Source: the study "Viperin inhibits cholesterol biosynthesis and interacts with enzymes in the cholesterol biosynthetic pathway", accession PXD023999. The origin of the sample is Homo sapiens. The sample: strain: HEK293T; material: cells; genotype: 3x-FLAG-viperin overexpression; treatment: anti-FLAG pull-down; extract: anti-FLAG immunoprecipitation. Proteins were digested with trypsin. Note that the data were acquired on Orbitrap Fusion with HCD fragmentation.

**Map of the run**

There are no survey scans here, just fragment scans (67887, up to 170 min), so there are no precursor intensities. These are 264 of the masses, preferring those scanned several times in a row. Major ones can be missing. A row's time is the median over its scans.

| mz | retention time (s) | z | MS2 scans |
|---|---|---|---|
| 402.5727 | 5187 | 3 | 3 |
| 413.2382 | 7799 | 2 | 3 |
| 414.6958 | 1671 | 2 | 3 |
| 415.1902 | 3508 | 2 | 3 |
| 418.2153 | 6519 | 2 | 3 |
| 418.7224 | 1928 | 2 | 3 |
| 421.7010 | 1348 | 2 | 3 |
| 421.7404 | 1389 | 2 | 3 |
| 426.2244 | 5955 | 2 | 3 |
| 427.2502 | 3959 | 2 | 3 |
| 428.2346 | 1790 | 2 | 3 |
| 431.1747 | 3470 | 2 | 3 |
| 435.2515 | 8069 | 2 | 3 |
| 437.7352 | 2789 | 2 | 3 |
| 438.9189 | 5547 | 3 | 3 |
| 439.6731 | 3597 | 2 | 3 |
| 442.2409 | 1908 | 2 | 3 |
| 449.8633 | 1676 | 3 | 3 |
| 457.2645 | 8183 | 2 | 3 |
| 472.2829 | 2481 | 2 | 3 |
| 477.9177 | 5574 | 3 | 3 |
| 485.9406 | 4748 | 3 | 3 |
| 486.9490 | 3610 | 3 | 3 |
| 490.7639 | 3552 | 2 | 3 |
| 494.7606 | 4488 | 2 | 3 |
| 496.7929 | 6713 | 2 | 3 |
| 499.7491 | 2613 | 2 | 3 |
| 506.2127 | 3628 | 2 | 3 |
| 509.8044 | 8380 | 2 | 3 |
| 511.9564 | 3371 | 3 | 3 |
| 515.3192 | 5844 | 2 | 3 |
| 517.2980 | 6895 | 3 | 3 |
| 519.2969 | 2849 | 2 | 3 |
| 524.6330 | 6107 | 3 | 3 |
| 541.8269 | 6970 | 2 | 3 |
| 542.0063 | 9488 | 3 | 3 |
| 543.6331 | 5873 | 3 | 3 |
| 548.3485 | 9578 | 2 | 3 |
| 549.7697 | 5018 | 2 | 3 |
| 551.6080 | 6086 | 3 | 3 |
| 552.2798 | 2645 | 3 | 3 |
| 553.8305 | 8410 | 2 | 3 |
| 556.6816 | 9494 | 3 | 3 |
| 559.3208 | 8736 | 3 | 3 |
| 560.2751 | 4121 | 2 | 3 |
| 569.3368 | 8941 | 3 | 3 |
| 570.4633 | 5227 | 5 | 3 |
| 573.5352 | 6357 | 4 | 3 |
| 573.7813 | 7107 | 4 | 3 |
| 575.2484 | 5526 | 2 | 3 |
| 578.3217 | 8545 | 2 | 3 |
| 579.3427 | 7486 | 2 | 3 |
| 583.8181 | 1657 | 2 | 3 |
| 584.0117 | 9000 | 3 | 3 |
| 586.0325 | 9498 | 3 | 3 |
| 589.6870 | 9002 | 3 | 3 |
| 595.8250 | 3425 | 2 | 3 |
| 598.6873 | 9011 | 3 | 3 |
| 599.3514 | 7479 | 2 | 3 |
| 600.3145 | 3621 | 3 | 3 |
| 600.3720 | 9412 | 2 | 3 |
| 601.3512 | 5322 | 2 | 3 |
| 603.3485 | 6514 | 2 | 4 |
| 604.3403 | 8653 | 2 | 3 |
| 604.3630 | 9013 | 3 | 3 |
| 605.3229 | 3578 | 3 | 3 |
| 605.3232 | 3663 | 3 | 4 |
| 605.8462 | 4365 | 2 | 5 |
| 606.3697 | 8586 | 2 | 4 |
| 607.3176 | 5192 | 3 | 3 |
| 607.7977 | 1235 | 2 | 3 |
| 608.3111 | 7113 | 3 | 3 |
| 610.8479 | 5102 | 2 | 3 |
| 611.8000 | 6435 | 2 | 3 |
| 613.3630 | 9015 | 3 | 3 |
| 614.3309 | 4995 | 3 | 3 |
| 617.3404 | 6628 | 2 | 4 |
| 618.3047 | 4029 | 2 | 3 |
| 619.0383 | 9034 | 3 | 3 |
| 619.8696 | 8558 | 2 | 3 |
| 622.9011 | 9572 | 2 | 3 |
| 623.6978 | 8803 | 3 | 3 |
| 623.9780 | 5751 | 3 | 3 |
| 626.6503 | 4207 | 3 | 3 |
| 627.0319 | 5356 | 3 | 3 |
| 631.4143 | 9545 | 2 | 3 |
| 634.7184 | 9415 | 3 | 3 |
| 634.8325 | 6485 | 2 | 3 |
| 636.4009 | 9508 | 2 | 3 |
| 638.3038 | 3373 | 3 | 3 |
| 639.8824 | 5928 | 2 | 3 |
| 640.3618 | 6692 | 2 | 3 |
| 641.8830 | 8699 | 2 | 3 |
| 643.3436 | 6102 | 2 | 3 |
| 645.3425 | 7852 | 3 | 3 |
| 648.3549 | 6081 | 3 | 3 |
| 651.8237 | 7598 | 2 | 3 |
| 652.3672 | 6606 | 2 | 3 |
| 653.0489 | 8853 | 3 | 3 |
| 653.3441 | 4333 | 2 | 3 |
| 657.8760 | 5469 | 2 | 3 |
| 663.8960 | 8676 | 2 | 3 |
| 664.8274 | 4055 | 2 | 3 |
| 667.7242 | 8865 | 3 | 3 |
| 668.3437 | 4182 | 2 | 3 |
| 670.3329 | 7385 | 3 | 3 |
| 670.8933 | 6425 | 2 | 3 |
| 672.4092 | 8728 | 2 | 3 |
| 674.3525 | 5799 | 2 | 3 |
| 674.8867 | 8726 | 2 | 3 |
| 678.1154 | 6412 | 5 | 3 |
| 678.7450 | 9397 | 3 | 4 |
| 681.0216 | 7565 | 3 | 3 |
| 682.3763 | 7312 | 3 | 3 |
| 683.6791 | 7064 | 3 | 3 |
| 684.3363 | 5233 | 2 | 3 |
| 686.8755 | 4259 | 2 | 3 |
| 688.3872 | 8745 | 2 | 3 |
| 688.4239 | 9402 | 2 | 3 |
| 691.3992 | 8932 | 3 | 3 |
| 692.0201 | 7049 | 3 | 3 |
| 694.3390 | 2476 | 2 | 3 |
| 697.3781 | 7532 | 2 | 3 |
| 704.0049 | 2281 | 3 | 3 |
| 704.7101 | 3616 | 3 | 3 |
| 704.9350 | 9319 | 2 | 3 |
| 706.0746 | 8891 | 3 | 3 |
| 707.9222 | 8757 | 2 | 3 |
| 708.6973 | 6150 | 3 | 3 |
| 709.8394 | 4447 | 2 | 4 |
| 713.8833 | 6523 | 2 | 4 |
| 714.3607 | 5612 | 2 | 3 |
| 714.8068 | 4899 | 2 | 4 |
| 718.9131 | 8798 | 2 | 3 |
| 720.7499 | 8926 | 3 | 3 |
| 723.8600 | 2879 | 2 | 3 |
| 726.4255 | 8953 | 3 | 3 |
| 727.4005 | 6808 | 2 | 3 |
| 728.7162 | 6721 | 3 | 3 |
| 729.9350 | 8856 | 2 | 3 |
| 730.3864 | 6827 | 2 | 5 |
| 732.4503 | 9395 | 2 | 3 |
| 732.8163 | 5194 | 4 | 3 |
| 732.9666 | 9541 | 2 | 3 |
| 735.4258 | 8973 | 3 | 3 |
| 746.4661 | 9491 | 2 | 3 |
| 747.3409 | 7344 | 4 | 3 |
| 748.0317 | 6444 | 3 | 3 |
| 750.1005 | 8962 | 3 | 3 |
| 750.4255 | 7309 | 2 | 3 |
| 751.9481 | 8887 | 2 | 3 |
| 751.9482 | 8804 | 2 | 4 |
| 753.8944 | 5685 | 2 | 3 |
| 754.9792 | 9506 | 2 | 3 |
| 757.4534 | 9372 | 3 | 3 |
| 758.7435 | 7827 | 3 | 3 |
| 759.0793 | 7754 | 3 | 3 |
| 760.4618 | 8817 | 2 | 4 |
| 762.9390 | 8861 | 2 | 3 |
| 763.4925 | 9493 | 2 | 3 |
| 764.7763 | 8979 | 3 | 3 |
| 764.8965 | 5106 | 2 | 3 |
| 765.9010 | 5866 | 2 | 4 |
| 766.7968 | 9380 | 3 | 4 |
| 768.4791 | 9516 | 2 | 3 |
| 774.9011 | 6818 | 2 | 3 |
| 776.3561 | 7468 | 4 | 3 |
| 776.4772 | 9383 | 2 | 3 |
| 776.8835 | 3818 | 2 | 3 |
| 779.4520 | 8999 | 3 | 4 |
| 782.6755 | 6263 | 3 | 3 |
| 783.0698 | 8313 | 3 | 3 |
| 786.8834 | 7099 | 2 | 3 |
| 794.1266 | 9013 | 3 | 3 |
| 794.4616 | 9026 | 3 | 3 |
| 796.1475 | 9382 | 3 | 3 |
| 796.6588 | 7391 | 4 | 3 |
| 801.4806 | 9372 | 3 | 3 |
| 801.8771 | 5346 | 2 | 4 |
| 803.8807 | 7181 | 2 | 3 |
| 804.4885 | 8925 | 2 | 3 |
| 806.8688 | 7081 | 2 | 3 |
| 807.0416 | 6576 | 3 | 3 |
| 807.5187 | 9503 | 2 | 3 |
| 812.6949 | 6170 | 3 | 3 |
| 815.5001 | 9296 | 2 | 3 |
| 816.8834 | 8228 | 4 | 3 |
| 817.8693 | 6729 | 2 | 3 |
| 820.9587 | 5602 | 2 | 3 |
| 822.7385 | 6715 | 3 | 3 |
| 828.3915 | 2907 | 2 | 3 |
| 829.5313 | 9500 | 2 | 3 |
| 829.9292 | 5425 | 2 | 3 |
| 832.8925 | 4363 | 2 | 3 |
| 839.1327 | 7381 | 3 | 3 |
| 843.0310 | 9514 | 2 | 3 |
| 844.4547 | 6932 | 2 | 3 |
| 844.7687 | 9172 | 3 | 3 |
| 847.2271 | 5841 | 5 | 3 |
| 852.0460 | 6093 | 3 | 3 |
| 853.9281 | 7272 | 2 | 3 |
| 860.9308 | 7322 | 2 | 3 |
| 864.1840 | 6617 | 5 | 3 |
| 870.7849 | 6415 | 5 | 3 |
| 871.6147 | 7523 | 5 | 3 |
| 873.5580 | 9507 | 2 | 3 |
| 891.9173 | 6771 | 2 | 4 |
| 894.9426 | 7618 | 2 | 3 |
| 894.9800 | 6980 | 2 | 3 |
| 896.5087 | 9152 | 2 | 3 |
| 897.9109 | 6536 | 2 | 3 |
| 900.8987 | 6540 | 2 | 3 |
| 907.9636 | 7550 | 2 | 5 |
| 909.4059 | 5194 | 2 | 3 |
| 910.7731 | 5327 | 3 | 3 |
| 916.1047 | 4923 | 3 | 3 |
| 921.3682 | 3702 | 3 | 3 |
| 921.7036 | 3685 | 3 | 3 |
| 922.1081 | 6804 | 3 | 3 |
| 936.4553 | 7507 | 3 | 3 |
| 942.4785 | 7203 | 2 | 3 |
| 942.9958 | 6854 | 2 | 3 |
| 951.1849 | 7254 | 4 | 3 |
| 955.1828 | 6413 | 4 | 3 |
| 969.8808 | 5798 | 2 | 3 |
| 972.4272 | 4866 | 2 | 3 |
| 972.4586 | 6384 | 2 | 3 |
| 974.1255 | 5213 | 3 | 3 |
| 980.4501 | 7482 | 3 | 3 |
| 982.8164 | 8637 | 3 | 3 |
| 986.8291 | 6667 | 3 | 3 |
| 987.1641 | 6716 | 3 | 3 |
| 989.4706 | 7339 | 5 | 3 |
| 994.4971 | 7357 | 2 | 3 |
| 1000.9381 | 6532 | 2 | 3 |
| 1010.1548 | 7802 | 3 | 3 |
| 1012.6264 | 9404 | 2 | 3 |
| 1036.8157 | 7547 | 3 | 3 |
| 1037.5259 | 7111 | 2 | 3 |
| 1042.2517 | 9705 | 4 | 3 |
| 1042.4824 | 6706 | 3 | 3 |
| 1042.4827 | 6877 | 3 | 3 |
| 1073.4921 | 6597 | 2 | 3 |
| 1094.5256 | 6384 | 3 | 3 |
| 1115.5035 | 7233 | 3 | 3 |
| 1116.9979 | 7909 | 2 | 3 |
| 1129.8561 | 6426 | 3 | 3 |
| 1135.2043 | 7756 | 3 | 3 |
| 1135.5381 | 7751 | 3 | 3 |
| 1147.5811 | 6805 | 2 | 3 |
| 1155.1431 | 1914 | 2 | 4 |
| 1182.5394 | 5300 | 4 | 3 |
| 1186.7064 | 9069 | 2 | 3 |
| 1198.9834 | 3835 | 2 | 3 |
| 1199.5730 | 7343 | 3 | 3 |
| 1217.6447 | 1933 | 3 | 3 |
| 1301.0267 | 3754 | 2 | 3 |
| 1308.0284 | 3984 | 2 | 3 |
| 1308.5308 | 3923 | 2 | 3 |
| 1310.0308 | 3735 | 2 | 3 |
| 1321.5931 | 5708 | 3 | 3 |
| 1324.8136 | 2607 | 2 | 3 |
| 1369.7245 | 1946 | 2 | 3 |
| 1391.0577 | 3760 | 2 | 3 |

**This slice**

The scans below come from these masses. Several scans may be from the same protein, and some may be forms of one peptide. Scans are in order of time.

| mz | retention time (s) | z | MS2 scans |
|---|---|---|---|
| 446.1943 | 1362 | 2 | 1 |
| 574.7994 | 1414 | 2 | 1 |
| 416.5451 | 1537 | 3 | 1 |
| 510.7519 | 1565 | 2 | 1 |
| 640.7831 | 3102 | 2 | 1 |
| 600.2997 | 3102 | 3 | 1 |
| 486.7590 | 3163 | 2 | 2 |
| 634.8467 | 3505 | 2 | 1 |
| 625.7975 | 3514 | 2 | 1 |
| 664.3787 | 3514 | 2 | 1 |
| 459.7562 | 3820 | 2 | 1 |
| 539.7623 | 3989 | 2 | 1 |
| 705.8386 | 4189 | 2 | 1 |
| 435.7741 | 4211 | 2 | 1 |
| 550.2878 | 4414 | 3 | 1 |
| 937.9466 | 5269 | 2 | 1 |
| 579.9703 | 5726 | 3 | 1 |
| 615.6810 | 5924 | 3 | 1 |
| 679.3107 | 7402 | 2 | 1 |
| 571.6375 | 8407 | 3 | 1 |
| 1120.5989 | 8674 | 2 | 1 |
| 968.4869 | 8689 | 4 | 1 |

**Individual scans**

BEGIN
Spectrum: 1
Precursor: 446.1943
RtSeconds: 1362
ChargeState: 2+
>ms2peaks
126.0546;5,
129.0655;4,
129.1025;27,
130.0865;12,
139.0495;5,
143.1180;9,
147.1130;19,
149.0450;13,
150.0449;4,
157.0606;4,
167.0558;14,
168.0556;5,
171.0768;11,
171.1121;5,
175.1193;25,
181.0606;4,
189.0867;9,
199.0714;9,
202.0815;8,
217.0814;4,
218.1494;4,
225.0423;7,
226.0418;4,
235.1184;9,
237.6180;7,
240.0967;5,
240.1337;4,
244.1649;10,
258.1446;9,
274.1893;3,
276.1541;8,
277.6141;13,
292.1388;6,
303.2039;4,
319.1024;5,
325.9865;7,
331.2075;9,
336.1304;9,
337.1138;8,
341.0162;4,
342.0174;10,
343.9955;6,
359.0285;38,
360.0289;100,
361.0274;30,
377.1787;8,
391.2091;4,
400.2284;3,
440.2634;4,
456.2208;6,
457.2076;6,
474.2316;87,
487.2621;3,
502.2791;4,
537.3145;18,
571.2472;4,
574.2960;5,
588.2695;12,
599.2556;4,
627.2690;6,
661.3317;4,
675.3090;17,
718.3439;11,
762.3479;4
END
Peak assignments:
175.1193,y1
189.0867,a2
199.0714,b2-H2O
217.0814,b2
237.6180,y4 2+
377.1787,y3
456.2208,y4-H2O
457.2076,y4-NH3
474.2316,y4
571.2472,y5-NH3
588.2695,y5
675.3090,y6
762.3479,y7
Proposed peptides: {"ESSNPSDR": "almost certain"}
Source protein: RNA-binding motif protein, X-linked 2 (RBMX2, Q9Y388)

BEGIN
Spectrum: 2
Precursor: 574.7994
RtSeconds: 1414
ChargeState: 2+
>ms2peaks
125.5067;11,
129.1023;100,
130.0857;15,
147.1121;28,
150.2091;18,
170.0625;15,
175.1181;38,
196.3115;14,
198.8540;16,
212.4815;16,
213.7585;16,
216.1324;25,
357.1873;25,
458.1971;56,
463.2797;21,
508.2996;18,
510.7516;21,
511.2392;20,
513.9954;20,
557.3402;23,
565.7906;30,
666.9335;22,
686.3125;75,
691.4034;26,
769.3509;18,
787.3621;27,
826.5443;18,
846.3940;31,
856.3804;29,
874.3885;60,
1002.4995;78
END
Peak assignments:
129.1023,y1-H2O
130.0857,y1-NH3
147.1121,y1
216.1324,SK internal
458.1971,b4
463.2797,y4
565.7906,precursor-H2O 2+
686.3125,b6
691.4034,y6
769.3509,b7-H2O
787.3621,b7
846.3940,a8
856.3804,b8-H2O
874.3885,b8
1002.4995,b9
Proposed peptides: {"RGEDVETSKK": "almost certain"}
Source protein: Endothelial differentiation-related factor 1 (EDF1, O60869)

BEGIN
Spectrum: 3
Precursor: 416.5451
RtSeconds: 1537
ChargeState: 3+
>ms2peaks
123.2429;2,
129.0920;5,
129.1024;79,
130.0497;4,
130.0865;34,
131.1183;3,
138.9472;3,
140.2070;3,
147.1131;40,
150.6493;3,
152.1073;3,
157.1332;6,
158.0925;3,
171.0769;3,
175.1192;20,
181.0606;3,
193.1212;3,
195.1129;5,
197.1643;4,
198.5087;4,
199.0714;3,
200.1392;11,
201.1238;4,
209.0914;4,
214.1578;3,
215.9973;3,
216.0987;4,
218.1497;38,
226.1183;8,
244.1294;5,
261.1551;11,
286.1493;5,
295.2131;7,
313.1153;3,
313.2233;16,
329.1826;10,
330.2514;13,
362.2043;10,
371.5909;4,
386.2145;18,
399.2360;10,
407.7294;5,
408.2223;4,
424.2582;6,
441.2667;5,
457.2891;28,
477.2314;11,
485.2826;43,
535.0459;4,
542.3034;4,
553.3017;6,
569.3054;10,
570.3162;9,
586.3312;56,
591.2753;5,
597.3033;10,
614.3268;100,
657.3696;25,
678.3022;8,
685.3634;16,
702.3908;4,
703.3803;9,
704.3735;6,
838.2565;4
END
Peak assignments:
129.1024,y1-H2O
130.0865,y1-NH3
147.1131,y1
200.1392,b2
244.1294,y2-NH3
261.1551,y2
295.2131,b3-H2O
313.2233,b3
329.1826,b6 2+
362.2043,y3
424.2582,b4-NH3
477.2314,y4
553.3017,b5-NH3
591.2753,y5
678.3022,y6
Proposed peptides: {"KAIQESNDTNK": "almost certain"}
Source protein: UPF0729 protein C18orf32 (C18orf32, Q8TCD1)

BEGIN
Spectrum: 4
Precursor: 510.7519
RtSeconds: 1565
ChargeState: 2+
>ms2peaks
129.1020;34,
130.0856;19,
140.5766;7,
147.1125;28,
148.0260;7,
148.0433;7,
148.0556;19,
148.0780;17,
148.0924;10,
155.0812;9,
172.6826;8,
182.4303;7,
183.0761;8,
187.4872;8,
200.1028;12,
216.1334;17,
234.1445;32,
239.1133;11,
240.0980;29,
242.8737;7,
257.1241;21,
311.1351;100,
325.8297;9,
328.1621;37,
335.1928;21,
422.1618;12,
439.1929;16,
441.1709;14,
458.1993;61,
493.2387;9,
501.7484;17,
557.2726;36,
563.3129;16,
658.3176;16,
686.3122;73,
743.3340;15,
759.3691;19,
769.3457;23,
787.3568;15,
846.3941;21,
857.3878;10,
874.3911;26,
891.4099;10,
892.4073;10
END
Against scan 2, the neutral mass is about 128.10 Da lighter. The peaks in common include that scan's b4, b6, b7, b8 and y1. Moved by the same mass: that scan's y4 to 335.1928 (y3 here), y6 to 563.3129 (y5 here).
Peak assignments:
129.1020,y1-H2O
130.0856,y1-NH3
147.1125,y1
216.1334,y2-H2O
234.1445,y2
335.1928,y3
441.1709,b4-NH3
458.1993,b4
501.7484,precursor-H2O 2+
557.2726,b5
563.3129,y5
658.3176,a6
686.3122,b6
759.3691,a7
769.3457,b7-H2O
787.3568,b7
846.3941,y8-H2O
874.3911,b8
Proposed peptides: {"RGEDVETSK": "almost certain"}
Source protein: Endothelial differentiation-related factor 1 (EDF1, O60869)

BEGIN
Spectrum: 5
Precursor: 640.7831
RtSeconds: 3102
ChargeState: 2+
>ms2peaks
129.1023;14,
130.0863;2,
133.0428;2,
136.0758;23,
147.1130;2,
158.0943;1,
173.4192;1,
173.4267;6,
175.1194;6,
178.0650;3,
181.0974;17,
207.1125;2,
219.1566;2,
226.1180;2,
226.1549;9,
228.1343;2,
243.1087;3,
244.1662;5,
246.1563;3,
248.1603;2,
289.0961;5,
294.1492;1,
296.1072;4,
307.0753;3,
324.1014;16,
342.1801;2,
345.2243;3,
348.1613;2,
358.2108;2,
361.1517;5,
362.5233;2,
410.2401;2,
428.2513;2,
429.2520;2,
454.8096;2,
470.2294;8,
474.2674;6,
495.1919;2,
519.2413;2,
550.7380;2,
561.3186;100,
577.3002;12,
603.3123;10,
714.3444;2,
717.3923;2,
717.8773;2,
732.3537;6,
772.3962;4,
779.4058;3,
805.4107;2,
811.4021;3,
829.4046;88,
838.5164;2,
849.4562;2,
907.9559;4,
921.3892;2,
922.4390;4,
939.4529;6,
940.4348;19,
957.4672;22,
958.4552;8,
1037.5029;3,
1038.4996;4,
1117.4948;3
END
Peak assignments:
133.0428,immonium C(cam)
136.0758,immonium Y
158.0943,y1-NH3
175.1194,y1
226.1180,QP internal
246.1563,y2
289.0961,C[Carbamidomethyl]Q internal
296.1072,a2
324.1014,b2
345.2243,y3
470.2294,y8-H2O 2+
474.2674,y4
550.7380,y9-NH3 2+
603.3123,y5
714.3444,y6-H2O
732.3537,y6
811.4021,y7-H2O
829.4046,y7
939.4529,y8-H2O
940.4348,y8-NH3
957.4672,y8
1117.4948,y9
Proposed peptides: {"YC[Carbamidomethyl]QPEEEVAR": "almost certain"}
Source protein: DnaJ homolog subfamily C member 14 (DNAJC14, Q6Y2X3)

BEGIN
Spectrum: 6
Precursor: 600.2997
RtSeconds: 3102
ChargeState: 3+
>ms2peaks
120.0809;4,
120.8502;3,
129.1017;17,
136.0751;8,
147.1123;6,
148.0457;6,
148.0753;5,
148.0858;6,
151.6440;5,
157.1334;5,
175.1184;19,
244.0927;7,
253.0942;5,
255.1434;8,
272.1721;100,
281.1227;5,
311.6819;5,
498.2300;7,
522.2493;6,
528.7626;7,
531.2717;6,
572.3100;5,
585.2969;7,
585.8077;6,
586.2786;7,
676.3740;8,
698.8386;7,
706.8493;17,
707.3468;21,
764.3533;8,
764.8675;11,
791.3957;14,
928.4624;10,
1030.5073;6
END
Peak assignments:
175.1184,y1
244.0927,DQ internal
253.0942,HD internal
255.1434,y2-NH3
272.1721,y2
498.2300,b4
522.2493,b9 2+
586.2786,b10 2+
676.3740,PERPPV internal
706.8493,b12 2+
707.3468,b12 2+ isotope
764.3533,b13 2+
791.3957,b7
928.4624,b8
Proposed peptides: {"DPERPPVHDQLQDPR": "almost certain"}
Source protein: Probable helicase senataxin (SETX, Q7Z333)

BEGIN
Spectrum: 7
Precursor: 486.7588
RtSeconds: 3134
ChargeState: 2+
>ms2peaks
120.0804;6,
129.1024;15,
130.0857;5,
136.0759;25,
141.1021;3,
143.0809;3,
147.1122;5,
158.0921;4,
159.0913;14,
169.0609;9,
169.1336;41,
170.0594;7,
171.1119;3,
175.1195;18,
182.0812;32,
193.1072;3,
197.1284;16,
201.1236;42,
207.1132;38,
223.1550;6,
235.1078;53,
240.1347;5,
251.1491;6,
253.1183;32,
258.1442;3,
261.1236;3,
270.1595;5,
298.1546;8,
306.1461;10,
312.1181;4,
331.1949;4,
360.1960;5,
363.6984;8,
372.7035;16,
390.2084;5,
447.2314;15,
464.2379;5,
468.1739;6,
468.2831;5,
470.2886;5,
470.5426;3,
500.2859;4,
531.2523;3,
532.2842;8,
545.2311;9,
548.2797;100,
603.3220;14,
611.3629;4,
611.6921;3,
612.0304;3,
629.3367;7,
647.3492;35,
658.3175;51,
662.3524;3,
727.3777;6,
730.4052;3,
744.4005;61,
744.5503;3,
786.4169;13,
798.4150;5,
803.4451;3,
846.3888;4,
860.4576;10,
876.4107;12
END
Peak assignments:
158.0921,y1-NH3
175.1195,y1
201.1236,a2
360.1960,y3
363.6984,y7-H2O 2+
372.7035,y7 2+
447.2314,y4
531.2523,y5-NH3
548.2797,y5
629.3367,y6-H2O
647.3492,y6
727.3777,y7-NH3
744.4005,y7
Proposed peptides: {"DIPVTSANR": "almost certain"}
Source protein: Ubiquitin-protein ligase E3C (UBE3C, Q15386)

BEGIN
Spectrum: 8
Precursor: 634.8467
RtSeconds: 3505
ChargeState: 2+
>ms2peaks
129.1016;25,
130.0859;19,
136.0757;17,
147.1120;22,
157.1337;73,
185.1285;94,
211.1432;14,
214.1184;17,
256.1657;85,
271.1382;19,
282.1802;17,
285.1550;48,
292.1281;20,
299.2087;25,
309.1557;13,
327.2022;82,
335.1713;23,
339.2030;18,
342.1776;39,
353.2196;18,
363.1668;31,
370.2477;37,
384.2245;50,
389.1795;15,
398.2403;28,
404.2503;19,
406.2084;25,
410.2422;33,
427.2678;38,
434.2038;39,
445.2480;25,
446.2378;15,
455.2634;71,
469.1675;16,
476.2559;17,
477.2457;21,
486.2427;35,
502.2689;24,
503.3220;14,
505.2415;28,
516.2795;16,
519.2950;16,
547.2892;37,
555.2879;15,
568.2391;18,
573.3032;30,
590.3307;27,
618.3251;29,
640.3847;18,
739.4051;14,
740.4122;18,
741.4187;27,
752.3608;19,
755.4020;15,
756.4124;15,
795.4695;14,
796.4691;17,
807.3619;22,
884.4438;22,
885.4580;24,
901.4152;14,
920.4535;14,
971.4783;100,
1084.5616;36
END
Peak assignments:
129.1016,y1-H2O
130.0859,y1-NH3
147.1120,y1
157.1337,a2
185.1285,b2
404.2503,y4
469.1675,SEDH internal
486.2427,y9 2+
503.3220,y5
640.3847,y6
755.4020,y7
884.4438,y8
971.4783,y9
1084.5616,y10
Proposed peptides: {"LAISEDHVASVK": "almost certain"}
Source protein: Echinoderm microtubule-associated protein-like 4 (EML4, Q9HC35)

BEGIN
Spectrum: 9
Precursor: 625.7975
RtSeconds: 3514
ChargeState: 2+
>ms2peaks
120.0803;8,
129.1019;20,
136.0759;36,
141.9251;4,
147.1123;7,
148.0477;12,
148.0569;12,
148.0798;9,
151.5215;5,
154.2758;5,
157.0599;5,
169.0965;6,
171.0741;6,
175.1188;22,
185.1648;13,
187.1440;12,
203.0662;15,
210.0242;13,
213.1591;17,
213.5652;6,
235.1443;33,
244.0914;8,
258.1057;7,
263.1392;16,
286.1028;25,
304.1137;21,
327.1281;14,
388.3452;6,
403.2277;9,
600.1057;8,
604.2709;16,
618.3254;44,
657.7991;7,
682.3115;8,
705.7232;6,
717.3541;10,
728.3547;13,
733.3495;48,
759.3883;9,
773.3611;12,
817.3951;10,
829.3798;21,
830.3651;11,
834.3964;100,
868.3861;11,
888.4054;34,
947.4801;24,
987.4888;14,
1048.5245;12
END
Peak assignments:
175.1188,y1
203.0662,b2
286.1028,b3-H2O
304.1137,b3
403.2277,y3
618.3254,y5
733.3495,y6
834.3964,y7
947.4801,y8
1048.5245,y9
Proposed peptides: {"SDTLTDSQIDR": "almost certain"}
Source protein: Probable helicase senataxin (SETX, Q7Z333)

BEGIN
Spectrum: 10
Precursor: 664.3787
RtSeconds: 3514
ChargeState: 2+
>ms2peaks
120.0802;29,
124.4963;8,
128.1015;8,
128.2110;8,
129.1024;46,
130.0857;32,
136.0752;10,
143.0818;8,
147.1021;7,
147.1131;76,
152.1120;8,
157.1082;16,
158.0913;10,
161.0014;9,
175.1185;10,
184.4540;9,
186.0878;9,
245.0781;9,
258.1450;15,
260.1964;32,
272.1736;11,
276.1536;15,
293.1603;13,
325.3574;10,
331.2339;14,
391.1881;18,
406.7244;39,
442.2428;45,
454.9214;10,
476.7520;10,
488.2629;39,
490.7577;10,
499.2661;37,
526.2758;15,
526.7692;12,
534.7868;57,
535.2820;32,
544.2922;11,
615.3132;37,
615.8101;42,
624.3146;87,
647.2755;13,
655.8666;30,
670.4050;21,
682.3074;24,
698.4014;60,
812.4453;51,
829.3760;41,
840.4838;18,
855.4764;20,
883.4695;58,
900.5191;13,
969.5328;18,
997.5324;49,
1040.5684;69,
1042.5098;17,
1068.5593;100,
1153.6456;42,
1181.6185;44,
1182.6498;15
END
Peak assignments:
129.1024,y1-H2O
130.0857,y1-NH3
136.0752,immonium Y
147.1131,y1
158.0913,NA-CO internal
186.0878,NA internal
260.1964,y2
331.2339,y3
406.7244,b7 2+
442.2428,b8 2+
488.2629,b4
490.7577,b9-NH3 2+
499.2661,b9 2+
526.2758,b10-NH3 2+
534.7868,b10 2+
655.8666,precursor-NH3 2+
670.4050,a6
698.4014,b6
812.4453,b7
840.4838,y8
883.4695,b8
969.5328,a9
997.5324,b9
1040.5684,a10
1068.5593,b10
Proposed peptides: {"RPYAPINANAIK": "almost certain"}
Source protein: Metastasis-associated protein MTA2 (MTA2, O94776)

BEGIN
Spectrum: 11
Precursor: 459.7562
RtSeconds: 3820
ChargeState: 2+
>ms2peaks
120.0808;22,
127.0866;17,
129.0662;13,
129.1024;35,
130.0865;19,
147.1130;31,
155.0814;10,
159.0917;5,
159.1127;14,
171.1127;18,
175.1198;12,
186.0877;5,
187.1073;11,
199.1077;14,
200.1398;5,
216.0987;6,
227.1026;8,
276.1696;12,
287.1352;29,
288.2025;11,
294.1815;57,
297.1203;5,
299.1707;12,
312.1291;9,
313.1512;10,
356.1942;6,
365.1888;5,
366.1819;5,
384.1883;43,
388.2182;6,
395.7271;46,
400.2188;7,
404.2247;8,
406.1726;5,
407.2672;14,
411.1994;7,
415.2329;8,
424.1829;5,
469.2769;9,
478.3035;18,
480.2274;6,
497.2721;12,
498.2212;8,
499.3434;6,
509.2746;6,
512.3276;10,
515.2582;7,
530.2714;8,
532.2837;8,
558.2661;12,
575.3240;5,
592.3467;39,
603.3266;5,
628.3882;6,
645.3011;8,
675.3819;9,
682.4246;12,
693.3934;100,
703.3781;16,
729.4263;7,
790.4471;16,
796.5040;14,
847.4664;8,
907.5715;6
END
Peak assignments:
120.0808,immonium F
127.0866,GP-CO internal
129.0662,b2
129.1024,y1-H2O
130.0865,y1-NH3
147.1130,y1
155.0814,GP internal
171.1127,PT-CO internal
186.0877,NA internal
199.1077,PT internal
216.0987,TN internal
276.1696,y2-H2O
287.1352,TNA internal
294.1815,y2
299.1707,NAI internal
313.1512,PTN internal
384.1883,PTNA internal
395.7271,y7 2+
400.2188,TNAI internal
407.2672,y3
415.2329,y8-H2O 2+
424.1829,b5-NH3
478.3035,y4
497.2721,PTNAI internal
575.3240,y5-NH3
592.3467,y5
675.3819,y6-H2O
693.3934,y6
790.4471,y7
847.4664,y8
Proposed peptides: {"AGPTNAIFK": "almost certain"}
Source protein: Poly(rC)-binding protein 2 (PCBP2, Q15366)

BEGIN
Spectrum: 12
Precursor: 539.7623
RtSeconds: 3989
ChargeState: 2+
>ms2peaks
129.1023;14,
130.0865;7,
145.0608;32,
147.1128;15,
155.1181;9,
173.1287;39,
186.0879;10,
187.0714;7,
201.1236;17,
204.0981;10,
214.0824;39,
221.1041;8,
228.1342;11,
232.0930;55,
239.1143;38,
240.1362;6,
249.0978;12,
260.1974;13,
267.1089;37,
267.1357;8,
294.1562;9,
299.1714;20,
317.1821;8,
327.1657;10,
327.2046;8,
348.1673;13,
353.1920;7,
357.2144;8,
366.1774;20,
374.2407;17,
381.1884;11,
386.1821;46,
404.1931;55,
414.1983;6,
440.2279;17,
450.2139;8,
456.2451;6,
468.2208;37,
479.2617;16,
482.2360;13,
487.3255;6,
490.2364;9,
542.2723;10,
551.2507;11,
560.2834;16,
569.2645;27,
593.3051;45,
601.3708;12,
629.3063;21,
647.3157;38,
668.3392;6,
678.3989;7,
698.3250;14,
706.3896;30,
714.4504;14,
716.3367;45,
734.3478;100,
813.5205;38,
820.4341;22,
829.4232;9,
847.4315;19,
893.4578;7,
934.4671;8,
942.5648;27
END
Peak assignments:
145.0608,b2
204.0981,a3
214.0824,b3-H2O
232.0930,b3
327.1657,b4-H2O
414.1983,b5-H2O
542.2723,IQWN internal
629.3063,y5-H2O
647.3157,y5
716.3367,y6-H2O
734.3478,y6
829.4232,y7-H2O
847.4315,y7
934.4671,y8
Proposed peptides: {"GSSISIQWNS": "about even"}
Source protein: Mediator of RNA polymerase II transcription subunit 14 (MED14, O60244), if the peptide is right

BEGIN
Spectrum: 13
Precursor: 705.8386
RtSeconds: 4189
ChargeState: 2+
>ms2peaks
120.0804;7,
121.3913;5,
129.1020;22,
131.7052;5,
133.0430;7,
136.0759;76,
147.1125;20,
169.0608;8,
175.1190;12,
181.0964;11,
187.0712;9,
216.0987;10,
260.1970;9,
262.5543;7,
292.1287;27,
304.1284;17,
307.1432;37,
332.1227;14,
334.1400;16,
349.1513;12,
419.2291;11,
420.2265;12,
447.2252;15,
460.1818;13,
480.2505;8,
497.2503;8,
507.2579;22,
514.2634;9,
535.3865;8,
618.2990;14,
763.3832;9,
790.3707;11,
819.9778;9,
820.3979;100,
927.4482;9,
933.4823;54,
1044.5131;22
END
Peak assignments:
129.1020,y1-H2O
133.0430,immonium C(cam)
136.0759,immonium Y
147.1125,y1
169.0608,b2-H2O
187.0712,b2
216.0987,QS internal
292.1287,YQ internal
307.1432,y2
332.1227,b3-H2O
349.1513,GYQ internal
420.2265,y3
460.1818,b4-H2O
507.2579,y4
763.3832,y6
820.3979,y7
933.4823,y8
1044.5131,y9-NH3
Proposed peptides: {"EGYQLGQQSLC[Carbamidomethyl]K": "almost certain"}
Source protein: Probable helicase senataxin (SETX, Q7Z333)

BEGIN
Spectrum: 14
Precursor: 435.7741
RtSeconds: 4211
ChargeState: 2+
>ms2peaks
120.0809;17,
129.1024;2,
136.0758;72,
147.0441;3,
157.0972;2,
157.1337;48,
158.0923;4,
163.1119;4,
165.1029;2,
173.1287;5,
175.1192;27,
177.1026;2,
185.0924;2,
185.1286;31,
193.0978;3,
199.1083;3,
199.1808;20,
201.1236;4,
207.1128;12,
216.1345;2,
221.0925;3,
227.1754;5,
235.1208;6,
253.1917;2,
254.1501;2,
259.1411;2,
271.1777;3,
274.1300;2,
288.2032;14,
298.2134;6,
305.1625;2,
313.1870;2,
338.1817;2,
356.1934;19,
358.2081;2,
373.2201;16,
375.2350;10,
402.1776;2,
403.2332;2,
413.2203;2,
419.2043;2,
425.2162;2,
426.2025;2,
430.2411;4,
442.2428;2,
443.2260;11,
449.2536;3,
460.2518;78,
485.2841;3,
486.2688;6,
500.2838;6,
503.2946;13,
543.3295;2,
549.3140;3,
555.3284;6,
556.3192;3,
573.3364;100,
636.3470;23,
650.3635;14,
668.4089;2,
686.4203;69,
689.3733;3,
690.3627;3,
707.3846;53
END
Peak assignments:
157.0972,SP-CO internal
157.1337,a2
158.0923,y1-NH3
173.1287,IS-CO internal
175.1192,y1
185.0924,SP internal
185.1286,b2
199.1083,PT internal
199.1808,LI-CO internal
201.1236,IS internal
227.1754,LI internal
259.1411,y2-NH3
298.2134,b3
356.1934,y3-NH3
373.2201,y3
442.2428,y4-H2O
443.2260,y4-NH3
460.2518,y4
555.3284,y5-H2O
573.3364,y5
668.4089,y6-H2O
686.4203,y6
Proposed peptides: {"ALIISPTR": "about even", "ALILSPTR": "about even"}
These differ only by I and L, which have the same mass.
Source protein: Probable ATP-dependent RNA helicase DDX52 (DDX52, Q9Y2R4) (or a close relative)
Likely co-fragmented peptide: YGFQSLR [z=2] - b2 221.0925, y2 288.2032, y3 375.2350, y4 503.2946, y5 650.3635, y6 707.3846

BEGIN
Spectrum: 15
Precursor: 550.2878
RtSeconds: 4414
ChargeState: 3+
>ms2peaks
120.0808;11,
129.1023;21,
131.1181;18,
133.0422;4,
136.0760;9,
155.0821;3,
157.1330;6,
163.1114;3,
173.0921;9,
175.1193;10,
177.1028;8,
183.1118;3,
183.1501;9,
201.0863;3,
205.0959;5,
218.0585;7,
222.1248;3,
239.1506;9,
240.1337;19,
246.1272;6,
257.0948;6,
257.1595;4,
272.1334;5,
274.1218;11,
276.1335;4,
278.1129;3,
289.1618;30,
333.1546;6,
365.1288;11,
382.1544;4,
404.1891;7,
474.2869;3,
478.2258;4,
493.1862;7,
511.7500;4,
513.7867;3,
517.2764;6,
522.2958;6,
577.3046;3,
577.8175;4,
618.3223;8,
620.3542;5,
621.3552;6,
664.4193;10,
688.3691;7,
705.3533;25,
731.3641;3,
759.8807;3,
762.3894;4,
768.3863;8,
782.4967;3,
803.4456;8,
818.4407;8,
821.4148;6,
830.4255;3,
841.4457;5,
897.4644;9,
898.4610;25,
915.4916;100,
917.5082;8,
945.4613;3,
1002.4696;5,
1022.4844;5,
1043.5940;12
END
Peak assignments:
120.0808,immonium F
133.0422,immonium C(cam)
175.1193,y1
177.1028,GF-CO internal
205.0959,GF internal
218.0585,C[Carbamidomethyl]G internal
246.1272,a2
257.1595,QK internal
272.1334,y2-NH3
274.1218,b2
276.1335,FQ internal
289.1618,y2
333.1546,GFQ internal
365.1288,C[Carbamidomethyl]GF internal
404.1891,y3
493.1862,C[Carbamidomethyl]GFQ internal
513.7867,y9-NH3 2+
517.2764,y4
522.2958,y9 2+
577.8175,y10-NH3 2+
618.3223,y5
688.3691,y12 2+
705.3533,y6
768.3863,y13 2+
818.4407,y7
898.4610,y8-NH3
915.4916,y8
1043.5940,y9
Proposed peptides: {"LC[Carbamidomethyl]GFQKPISTLDNR": "almost certain"}
Source protein: DnaJ homolog subfamily A member 1 (DNAJA1, P31689)

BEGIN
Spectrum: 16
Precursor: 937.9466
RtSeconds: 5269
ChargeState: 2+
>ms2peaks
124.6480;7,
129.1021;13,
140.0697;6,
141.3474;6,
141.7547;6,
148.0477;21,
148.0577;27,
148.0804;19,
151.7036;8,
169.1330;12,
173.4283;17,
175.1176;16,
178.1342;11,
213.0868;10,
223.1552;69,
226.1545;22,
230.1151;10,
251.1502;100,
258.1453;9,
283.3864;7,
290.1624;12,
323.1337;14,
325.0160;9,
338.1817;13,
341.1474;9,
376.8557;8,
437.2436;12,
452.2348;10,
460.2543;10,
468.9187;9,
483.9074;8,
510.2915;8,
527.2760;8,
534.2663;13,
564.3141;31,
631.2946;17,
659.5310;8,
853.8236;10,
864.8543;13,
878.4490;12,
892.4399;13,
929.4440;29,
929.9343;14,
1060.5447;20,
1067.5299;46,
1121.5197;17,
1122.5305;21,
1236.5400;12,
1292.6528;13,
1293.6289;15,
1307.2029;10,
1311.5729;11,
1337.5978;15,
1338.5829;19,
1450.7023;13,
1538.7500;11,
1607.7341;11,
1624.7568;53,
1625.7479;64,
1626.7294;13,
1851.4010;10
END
Peak assignments:
175.1176,y1
223.1552,a2
251.1502,b2
338.1817,b3
564.3141,y4
878.4490,y7
929.4440,precursor-NH3 2+
1121.5197,y9
1122.5305,y9 isotope
1236.5400,y10
1311.5729,b12
1337.5978,y11
1450.7023,y12
1607.7341,y14-NH3
1624.7568,y14
1625.7479,y14 isotope
Proposed peptides: {"HLSSLTDNEQADIFER": "almost certain"}
Source protein: TBC1 domain family member 4 (TBC1D4, O60343)

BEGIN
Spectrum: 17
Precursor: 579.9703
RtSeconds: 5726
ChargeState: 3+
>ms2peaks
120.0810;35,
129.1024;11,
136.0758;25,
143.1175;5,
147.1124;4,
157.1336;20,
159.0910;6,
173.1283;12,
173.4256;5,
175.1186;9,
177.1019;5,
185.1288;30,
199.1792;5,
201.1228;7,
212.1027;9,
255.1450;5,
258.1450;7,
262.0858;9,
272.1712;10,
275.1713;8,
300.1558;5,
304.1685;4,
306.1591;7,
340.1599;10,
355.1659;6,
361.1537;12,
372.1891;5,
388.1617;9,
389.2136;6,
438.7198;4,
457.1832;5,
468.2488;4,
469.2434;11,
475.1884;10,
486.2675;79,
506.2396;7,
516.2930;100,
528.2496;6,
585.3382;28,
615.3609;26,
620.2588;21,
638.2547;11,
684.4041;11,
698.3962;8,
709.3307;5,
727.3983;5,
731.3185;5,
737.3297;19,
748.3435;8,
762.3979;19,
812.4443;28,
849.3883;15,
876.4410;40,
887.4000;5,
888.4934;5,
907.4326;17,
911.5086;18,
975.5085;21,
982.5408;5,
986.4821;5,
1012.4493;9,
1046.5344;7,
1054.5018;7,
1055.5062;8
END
Peak assignments:
120.0810,immonium F
129.1024,y1-H2O
136.0758,immonium Y
147.1124,y1
258.1450,y2-NH3
275.1713,y2
340.1599,PNQ internal
372.1891,y3-NH3
388.1617,b3
389.2136,y3
457.1832,b4-H2O
469.2434,y4-NH3
475.1884,b4
486.2675,y4
585.3382,y5
638.2547,b5
684.4041,y6
709.3307,a6
737.3297,b6
888.4934,y8
907.4326,b8
1054.5018,b9
1055.5062,b9 isotope
Proposed peptides: {"SYHSYVIGFVVPNQK": "almost certain"}
Source protein: Fatty acid CoA ligase Acsl3 (ACSL3, O95573)

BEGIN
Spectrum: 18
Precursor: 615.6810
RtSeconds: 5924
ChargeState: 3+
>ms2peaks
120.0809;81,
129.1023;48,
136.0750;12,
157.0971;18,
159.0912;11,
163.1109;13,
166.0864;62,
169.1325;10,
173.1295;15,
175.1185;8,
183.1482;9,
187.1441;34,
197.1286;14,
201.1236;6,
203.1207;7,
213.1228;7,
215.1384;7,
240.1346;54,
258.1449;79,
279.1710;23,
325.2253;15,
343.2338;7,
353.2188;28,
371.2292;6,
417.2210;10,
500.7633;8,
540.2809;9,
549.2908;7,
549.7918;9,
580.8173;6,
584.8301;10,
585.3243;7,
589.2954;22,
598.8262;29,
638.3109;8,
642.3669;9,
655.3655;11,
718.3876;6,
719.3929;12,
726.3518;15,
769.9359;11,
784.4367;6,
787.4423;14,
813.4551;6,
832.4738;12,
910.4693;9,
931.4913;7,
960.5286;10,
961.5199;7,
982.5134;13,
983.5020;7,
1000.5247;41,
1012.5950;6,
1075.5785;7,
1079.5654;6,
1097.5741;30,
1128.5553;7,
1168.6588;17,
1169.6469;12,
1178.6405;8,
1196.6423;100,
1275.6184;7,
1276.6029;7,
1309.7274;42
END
Peak assignments:
120.0809,immonium F
129.1023,a2
136.0750,immonium Y
157.0971,b2
166.0864,y1
240.1346,b3-H2O
258.1449,b3
279.1710,y2
343.2338,a4
353.2188,b4-H2O
371.2292,b4
787.4423,b7
1012.5950,b9
Proposed peptides: {"GVTIPYRPKPSSSPVIF": "almost certain"}
Source protein: Poly(rC)-binding protein 2 (PCBP2, Q15366)

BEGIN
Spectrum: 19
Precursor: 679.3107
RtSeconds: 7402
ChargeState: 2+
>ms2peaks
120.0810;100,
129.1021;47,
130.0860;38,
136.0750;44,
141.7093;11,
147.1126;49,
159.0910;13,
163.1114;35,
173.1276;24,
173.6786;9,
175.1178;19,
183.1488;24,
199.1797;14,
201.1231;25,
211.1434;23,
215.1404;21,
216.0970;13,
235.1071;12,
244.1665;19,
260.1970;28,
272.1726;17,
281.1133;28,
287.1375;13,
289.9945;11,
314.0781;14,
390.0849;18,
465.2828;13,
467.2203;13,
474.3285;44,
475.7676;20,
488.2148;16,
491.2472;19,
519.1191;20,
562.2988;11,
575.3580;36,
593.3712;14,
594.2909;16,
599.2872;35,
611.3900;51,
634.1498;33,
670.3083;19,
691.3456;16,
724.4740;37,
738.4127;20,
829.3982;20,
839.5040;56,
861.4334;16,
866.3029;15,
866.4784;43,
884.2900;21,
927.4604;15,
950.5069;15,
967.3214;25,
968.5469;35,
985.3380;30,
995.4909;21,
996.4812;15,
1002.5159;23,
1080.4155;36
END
Peak assignments:
129.1021,y1-H2O
130.0860,y1-NH3
147.1126,y1
215.1404,TL internal
260.1970,y2
390.0849,b3
465.2828,IHTL internal
474.3285,y4
475.7676,y8-H2O 2+
519.1191,b4
593.3712,y5-H2O
599.2872,y10-NH3 2+
611.3900,y5
634.1498,b5
670.3083,precursor-H2O 2+
724.4740,y6
839.5040,y7
884.2900,b7
967.3214,b8-H2O
968.5469,y8
985.3380,b8
1080.4155,b9-H2O
Proposed peptides: {"C[Pyro-carbamidomethyl]DMEDIHTLLK": "more likely than not"}
Source protein: TBC1 domain family member 4 (TBC1D4, O60343), if the peptide is right

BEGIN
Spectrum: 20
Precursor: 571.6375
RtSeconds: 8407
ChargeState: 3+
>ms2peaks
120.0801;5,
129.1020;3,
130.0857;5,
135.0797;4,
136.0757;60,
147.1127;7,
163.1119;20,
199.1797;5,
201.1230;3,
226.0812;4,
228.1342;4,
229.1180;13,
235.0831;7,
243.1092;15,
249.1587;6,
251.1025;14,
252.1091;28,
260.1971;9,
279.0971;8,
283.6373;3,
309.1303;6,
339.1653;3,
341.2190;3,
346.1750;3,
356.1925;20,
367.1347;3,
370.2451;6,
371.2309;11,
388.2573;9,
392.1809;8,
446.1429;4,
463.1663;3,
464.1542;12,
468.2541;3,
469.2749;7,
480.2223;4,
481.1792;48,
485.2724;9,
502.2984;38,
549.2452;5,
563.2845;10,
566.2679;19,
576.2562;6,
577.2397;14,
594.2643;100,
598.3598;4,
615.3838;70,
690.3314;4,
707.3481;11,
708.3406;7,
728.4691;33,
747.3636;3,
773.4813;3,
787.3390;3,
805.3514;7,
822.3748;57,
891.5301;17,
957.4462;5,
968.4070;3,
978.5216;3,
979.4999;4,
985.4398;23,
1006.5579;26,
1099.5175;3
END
Peak assignments:
129.1020,y1-H2O
130.0857,y1-NH3
136.0757,immonium Y
147.1127,y1
201.1230,DI-CO internal
228.1342,LN internal
229.1180,DI internal
235.0831,b2-NH3
243.1092,NQ internal
251.1025,DY-CO internal
252.1091,b2
260.1971,y2
279.0971,DY internal
309.1303,b3
341.2190,LLN internal
356.1925,LNQ internal
367.1347,HGGD internal
370.2451,y3-H2O
371.2309,y3-NH3
388.2573,y3
392.1809,IDY internal
463.1663,b5-H2O
464.1542,b5-NH3
469.2749,LLNQ internal
481.1792,b5
485.2724,y4-NH3
502.2984,y4
566.2679,a6
576.2562,b6-H2O
577.2397,b6-NH3
594.2643,b6
598.3598,y5-NH3
615.3838,y5
707.3481,b7
728.4691,y6
805.3514,b8-NH3
822.3748,b8
891.5301,y7
957.4462,a9
968.4070,b9-NH3
985.4398,b9
1006.5579,y8
Proposed peptides: {"NHGGDIIDYLLNQLK": "almost certain"}
Source protein: 26S proteasome non-ATPase regulatory subunit 1 (PSMD1, Q99460)

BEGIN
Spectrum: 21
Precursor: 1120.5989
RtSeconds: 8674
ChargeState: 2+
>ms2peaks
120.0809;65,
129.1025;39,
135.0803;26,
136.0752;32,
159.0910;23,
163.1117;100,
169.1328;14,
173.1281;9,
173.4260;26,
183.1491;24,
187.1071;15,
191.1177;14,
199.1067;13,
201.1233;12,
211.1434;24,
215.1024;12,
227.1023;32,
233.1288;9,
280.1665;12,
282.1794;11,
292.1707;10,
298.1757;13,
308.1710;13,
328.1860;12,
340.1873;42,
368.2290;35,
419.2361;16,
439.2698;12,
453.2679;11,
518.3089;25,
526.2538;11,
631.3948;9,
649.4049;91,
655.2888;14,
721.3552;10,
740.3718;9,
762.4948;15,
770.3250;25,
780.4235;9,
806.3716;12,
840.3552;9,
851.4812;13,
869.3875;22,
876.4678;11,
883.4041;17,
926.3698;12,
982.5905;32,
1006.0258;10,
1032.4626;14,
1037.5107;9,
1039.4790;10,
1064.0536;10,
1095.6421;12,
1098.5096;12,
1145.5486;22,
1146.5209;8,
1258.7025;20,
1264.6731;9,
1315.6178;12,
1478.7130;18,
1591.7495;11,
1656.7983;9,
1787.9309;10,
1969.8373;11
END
Peak assignments:
136.0752,immonium Y
183.1491,a2
211.1434,b2
282.1794,PLA internal
308.1710,AHV internal
340.1873,b3
368.2290,y3
439.2698,y4
453.2679,b4
518.3089,PLAHV internal
526.2538,PELGE internal
649.4049,y6
762.4948,y7
883.4041,b8
982.5905,y9
1064.0536,y19 2+
1095.6421,y10
1145.5486,b10
1258.7025,y11
1315.6178,b12
1478.7130,b13
1787.9309,y16
Proposed peptides: {"IPELGEEDVYIGYLPLAHVL": "almost certain"}
Source protein: Fatty acid CoA ligase Acsl3 (ACSL3, O95573)

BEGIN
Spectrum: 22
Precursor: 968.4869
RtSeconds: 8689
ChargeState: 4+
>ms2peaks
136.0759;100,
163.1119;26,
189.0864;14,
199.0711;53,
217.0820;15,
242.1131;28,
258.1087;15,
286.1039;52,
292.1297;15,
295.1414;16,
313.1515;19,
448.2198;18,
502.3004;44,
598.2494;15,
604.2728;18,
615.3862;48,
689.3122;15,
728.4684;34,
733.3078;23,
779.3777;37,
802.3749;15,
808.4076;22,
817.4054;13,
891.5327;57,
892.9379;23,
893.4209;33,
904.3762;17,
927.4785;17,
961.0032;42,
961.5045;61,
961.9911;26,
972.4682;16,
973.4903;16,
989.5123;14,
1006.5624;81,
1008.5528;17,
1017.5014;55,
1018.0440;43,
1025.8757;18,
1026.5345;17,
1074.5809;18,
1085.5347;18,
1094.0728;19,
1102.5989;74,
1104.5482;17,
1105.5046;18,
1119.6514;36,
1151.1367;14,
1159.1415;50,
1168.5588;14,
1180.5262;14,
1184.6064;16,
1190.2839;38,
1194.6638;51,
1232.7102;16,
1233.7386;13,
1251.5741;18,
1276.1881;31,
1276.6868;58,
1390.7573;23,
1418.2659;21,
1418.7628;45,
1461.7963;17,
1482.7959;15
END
Relative to scan 20, this peptide measures about 2158.03 Da heavier. Recurring here: scan 20's y4, y5, y6, y7 and y8.
Peak assignments:
136.0759,immonium Y
189.0864,a2
199.0711,b2-H2O
217.0820,b2
242.1131,SPG internal
258.1087,QE internal
286.1039,b3-H2O
292.1297,YQ internal
313.1515,PGSA internal
502.3004,y4
598.2494,b7-H2O
604.2728,PGSAYQ internal
615.3862,y5
728.4684,y6
891.5327,y7
961.0032,y17 2+
961.5045,y17 2+ isotope
1006.5624,y8
1008.5528,y18-H2O 2+
1094.0728,y20-NH3 2+
1102.5989,y20 2+
1119.6514,y9
1159.1415,y21 2+
1194.6638,y22 2+
1276.1881,y23 2+
1276.6868,y23 2+ isotope
1418.2659,y27 2+
1418.7628,y27 2+ isotope
1461.7963,y13
1482.7959,y28 2+
Proposed peptides: {"DTSPGSAYQEGGGLYALGLIHANHGGDIIDYLLNQLK": "highly likely"}
Source protein: 26S proteasome non-ATPase regulatory subunit 1 (PSMD1, Q99460)

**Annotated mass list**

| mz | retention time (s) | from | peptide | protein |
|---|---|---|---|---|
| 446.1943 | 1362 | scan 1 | ESSNPSDR | RBMX2 |
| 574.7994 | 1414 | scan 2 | RGEDVETSKK | EDF1 |
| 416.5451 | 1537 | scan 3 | KAIQESNDTNK | C18orf32 |
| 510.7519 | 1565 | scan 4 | RGEDVETSK | EDF1 |
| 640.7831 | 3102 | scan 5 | YC[Carbamidomethyl]QPEEEVAR | DNAJC14 |
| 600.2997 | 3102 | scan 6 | DPERPPVHDQLQDPR | SETX |
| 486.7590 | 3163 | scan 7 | DIPVTSANR | UBE3C |
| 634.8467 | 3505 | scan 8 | LAISEDHVASVK | EML4 |
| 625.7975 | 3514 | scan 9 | SDTLTDSQIDR | SETX |
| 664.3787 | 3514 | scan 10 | RPYAPINANAIK | MTA2 |
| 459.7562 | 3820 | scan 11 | AGPTNAIFK | PCBP2 |
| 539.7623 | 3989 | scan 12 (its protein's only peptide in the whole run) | GSSISIQWNS (only a guess) | MED14, if the peptide is right (rests on one peptide) |
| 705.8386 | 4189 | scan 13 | EGYQLGQQSLC[Carbamidomethyl]K | SETX |
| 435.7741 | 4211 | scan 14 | ALIISPTR (I or L uncertain) | DDX52 (or a close relative) |
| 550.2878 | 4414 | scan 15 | LC[Carbamidomethyl]GFQKPISTLDNR | DNAJA1 |
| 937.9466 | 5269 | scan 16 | HLSSLTDNEQADIFER | TBC1D4 |
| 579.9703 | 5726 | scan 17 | SYHSYVIGFVVPNQK | ACSL3 |
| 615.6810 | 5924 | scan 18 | GVTIPYRPKPSSSPVIF | PCBP2 |
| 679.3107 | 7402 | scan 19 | C[Pyro-carbamidomethyl]DMEDIHTLLK (uncertain) | TBC1D4, if the peptide is right |
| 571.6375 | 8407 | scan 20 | NHGGDIIDYLLNQLK | PSMD1 |
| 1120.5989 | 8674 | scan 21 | IPELGEEDVYIGYLPLAHVL | ACSL3 |
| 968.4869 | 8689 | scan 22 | DTSPGSAYQEGGGLYALGLIHANHGGDIIDYLLNQLK | PSMD1 |

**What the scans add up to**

- Scans 2 and 4: 2 peptides of Endothelial differentiation-related factor 1 (EDF1, O60869). These scans cover residues 34-43 of its 148 residues.
- Scans 6, 9 and 13: 3 peptides of Probable helicase senataxin (SETX, Q7Z333). These scans cover residues 545-556, 950-960 and 2526-2540 of its 2677 residues.
- Scans 11 and 18: 2 peptides of Poly(rC)-binding protein 2 (PCBP2, Q15366). These scans cover residues 62-70 and 177-193 of its 365 residues.
- Scans 17 and 21: 2 peptides of Fatty acid CoA ligase Acsl3 (ACSL3, O95573). These scans cover residues 315-334 and 616-630 of its 720 residues.
- Scans 20 and 22: 2 peptides of 26S proteasome non-ATPase regulatory subunit 1 (PSMD1, Q99460). These scans cover residues 430-466 of its 953 residues.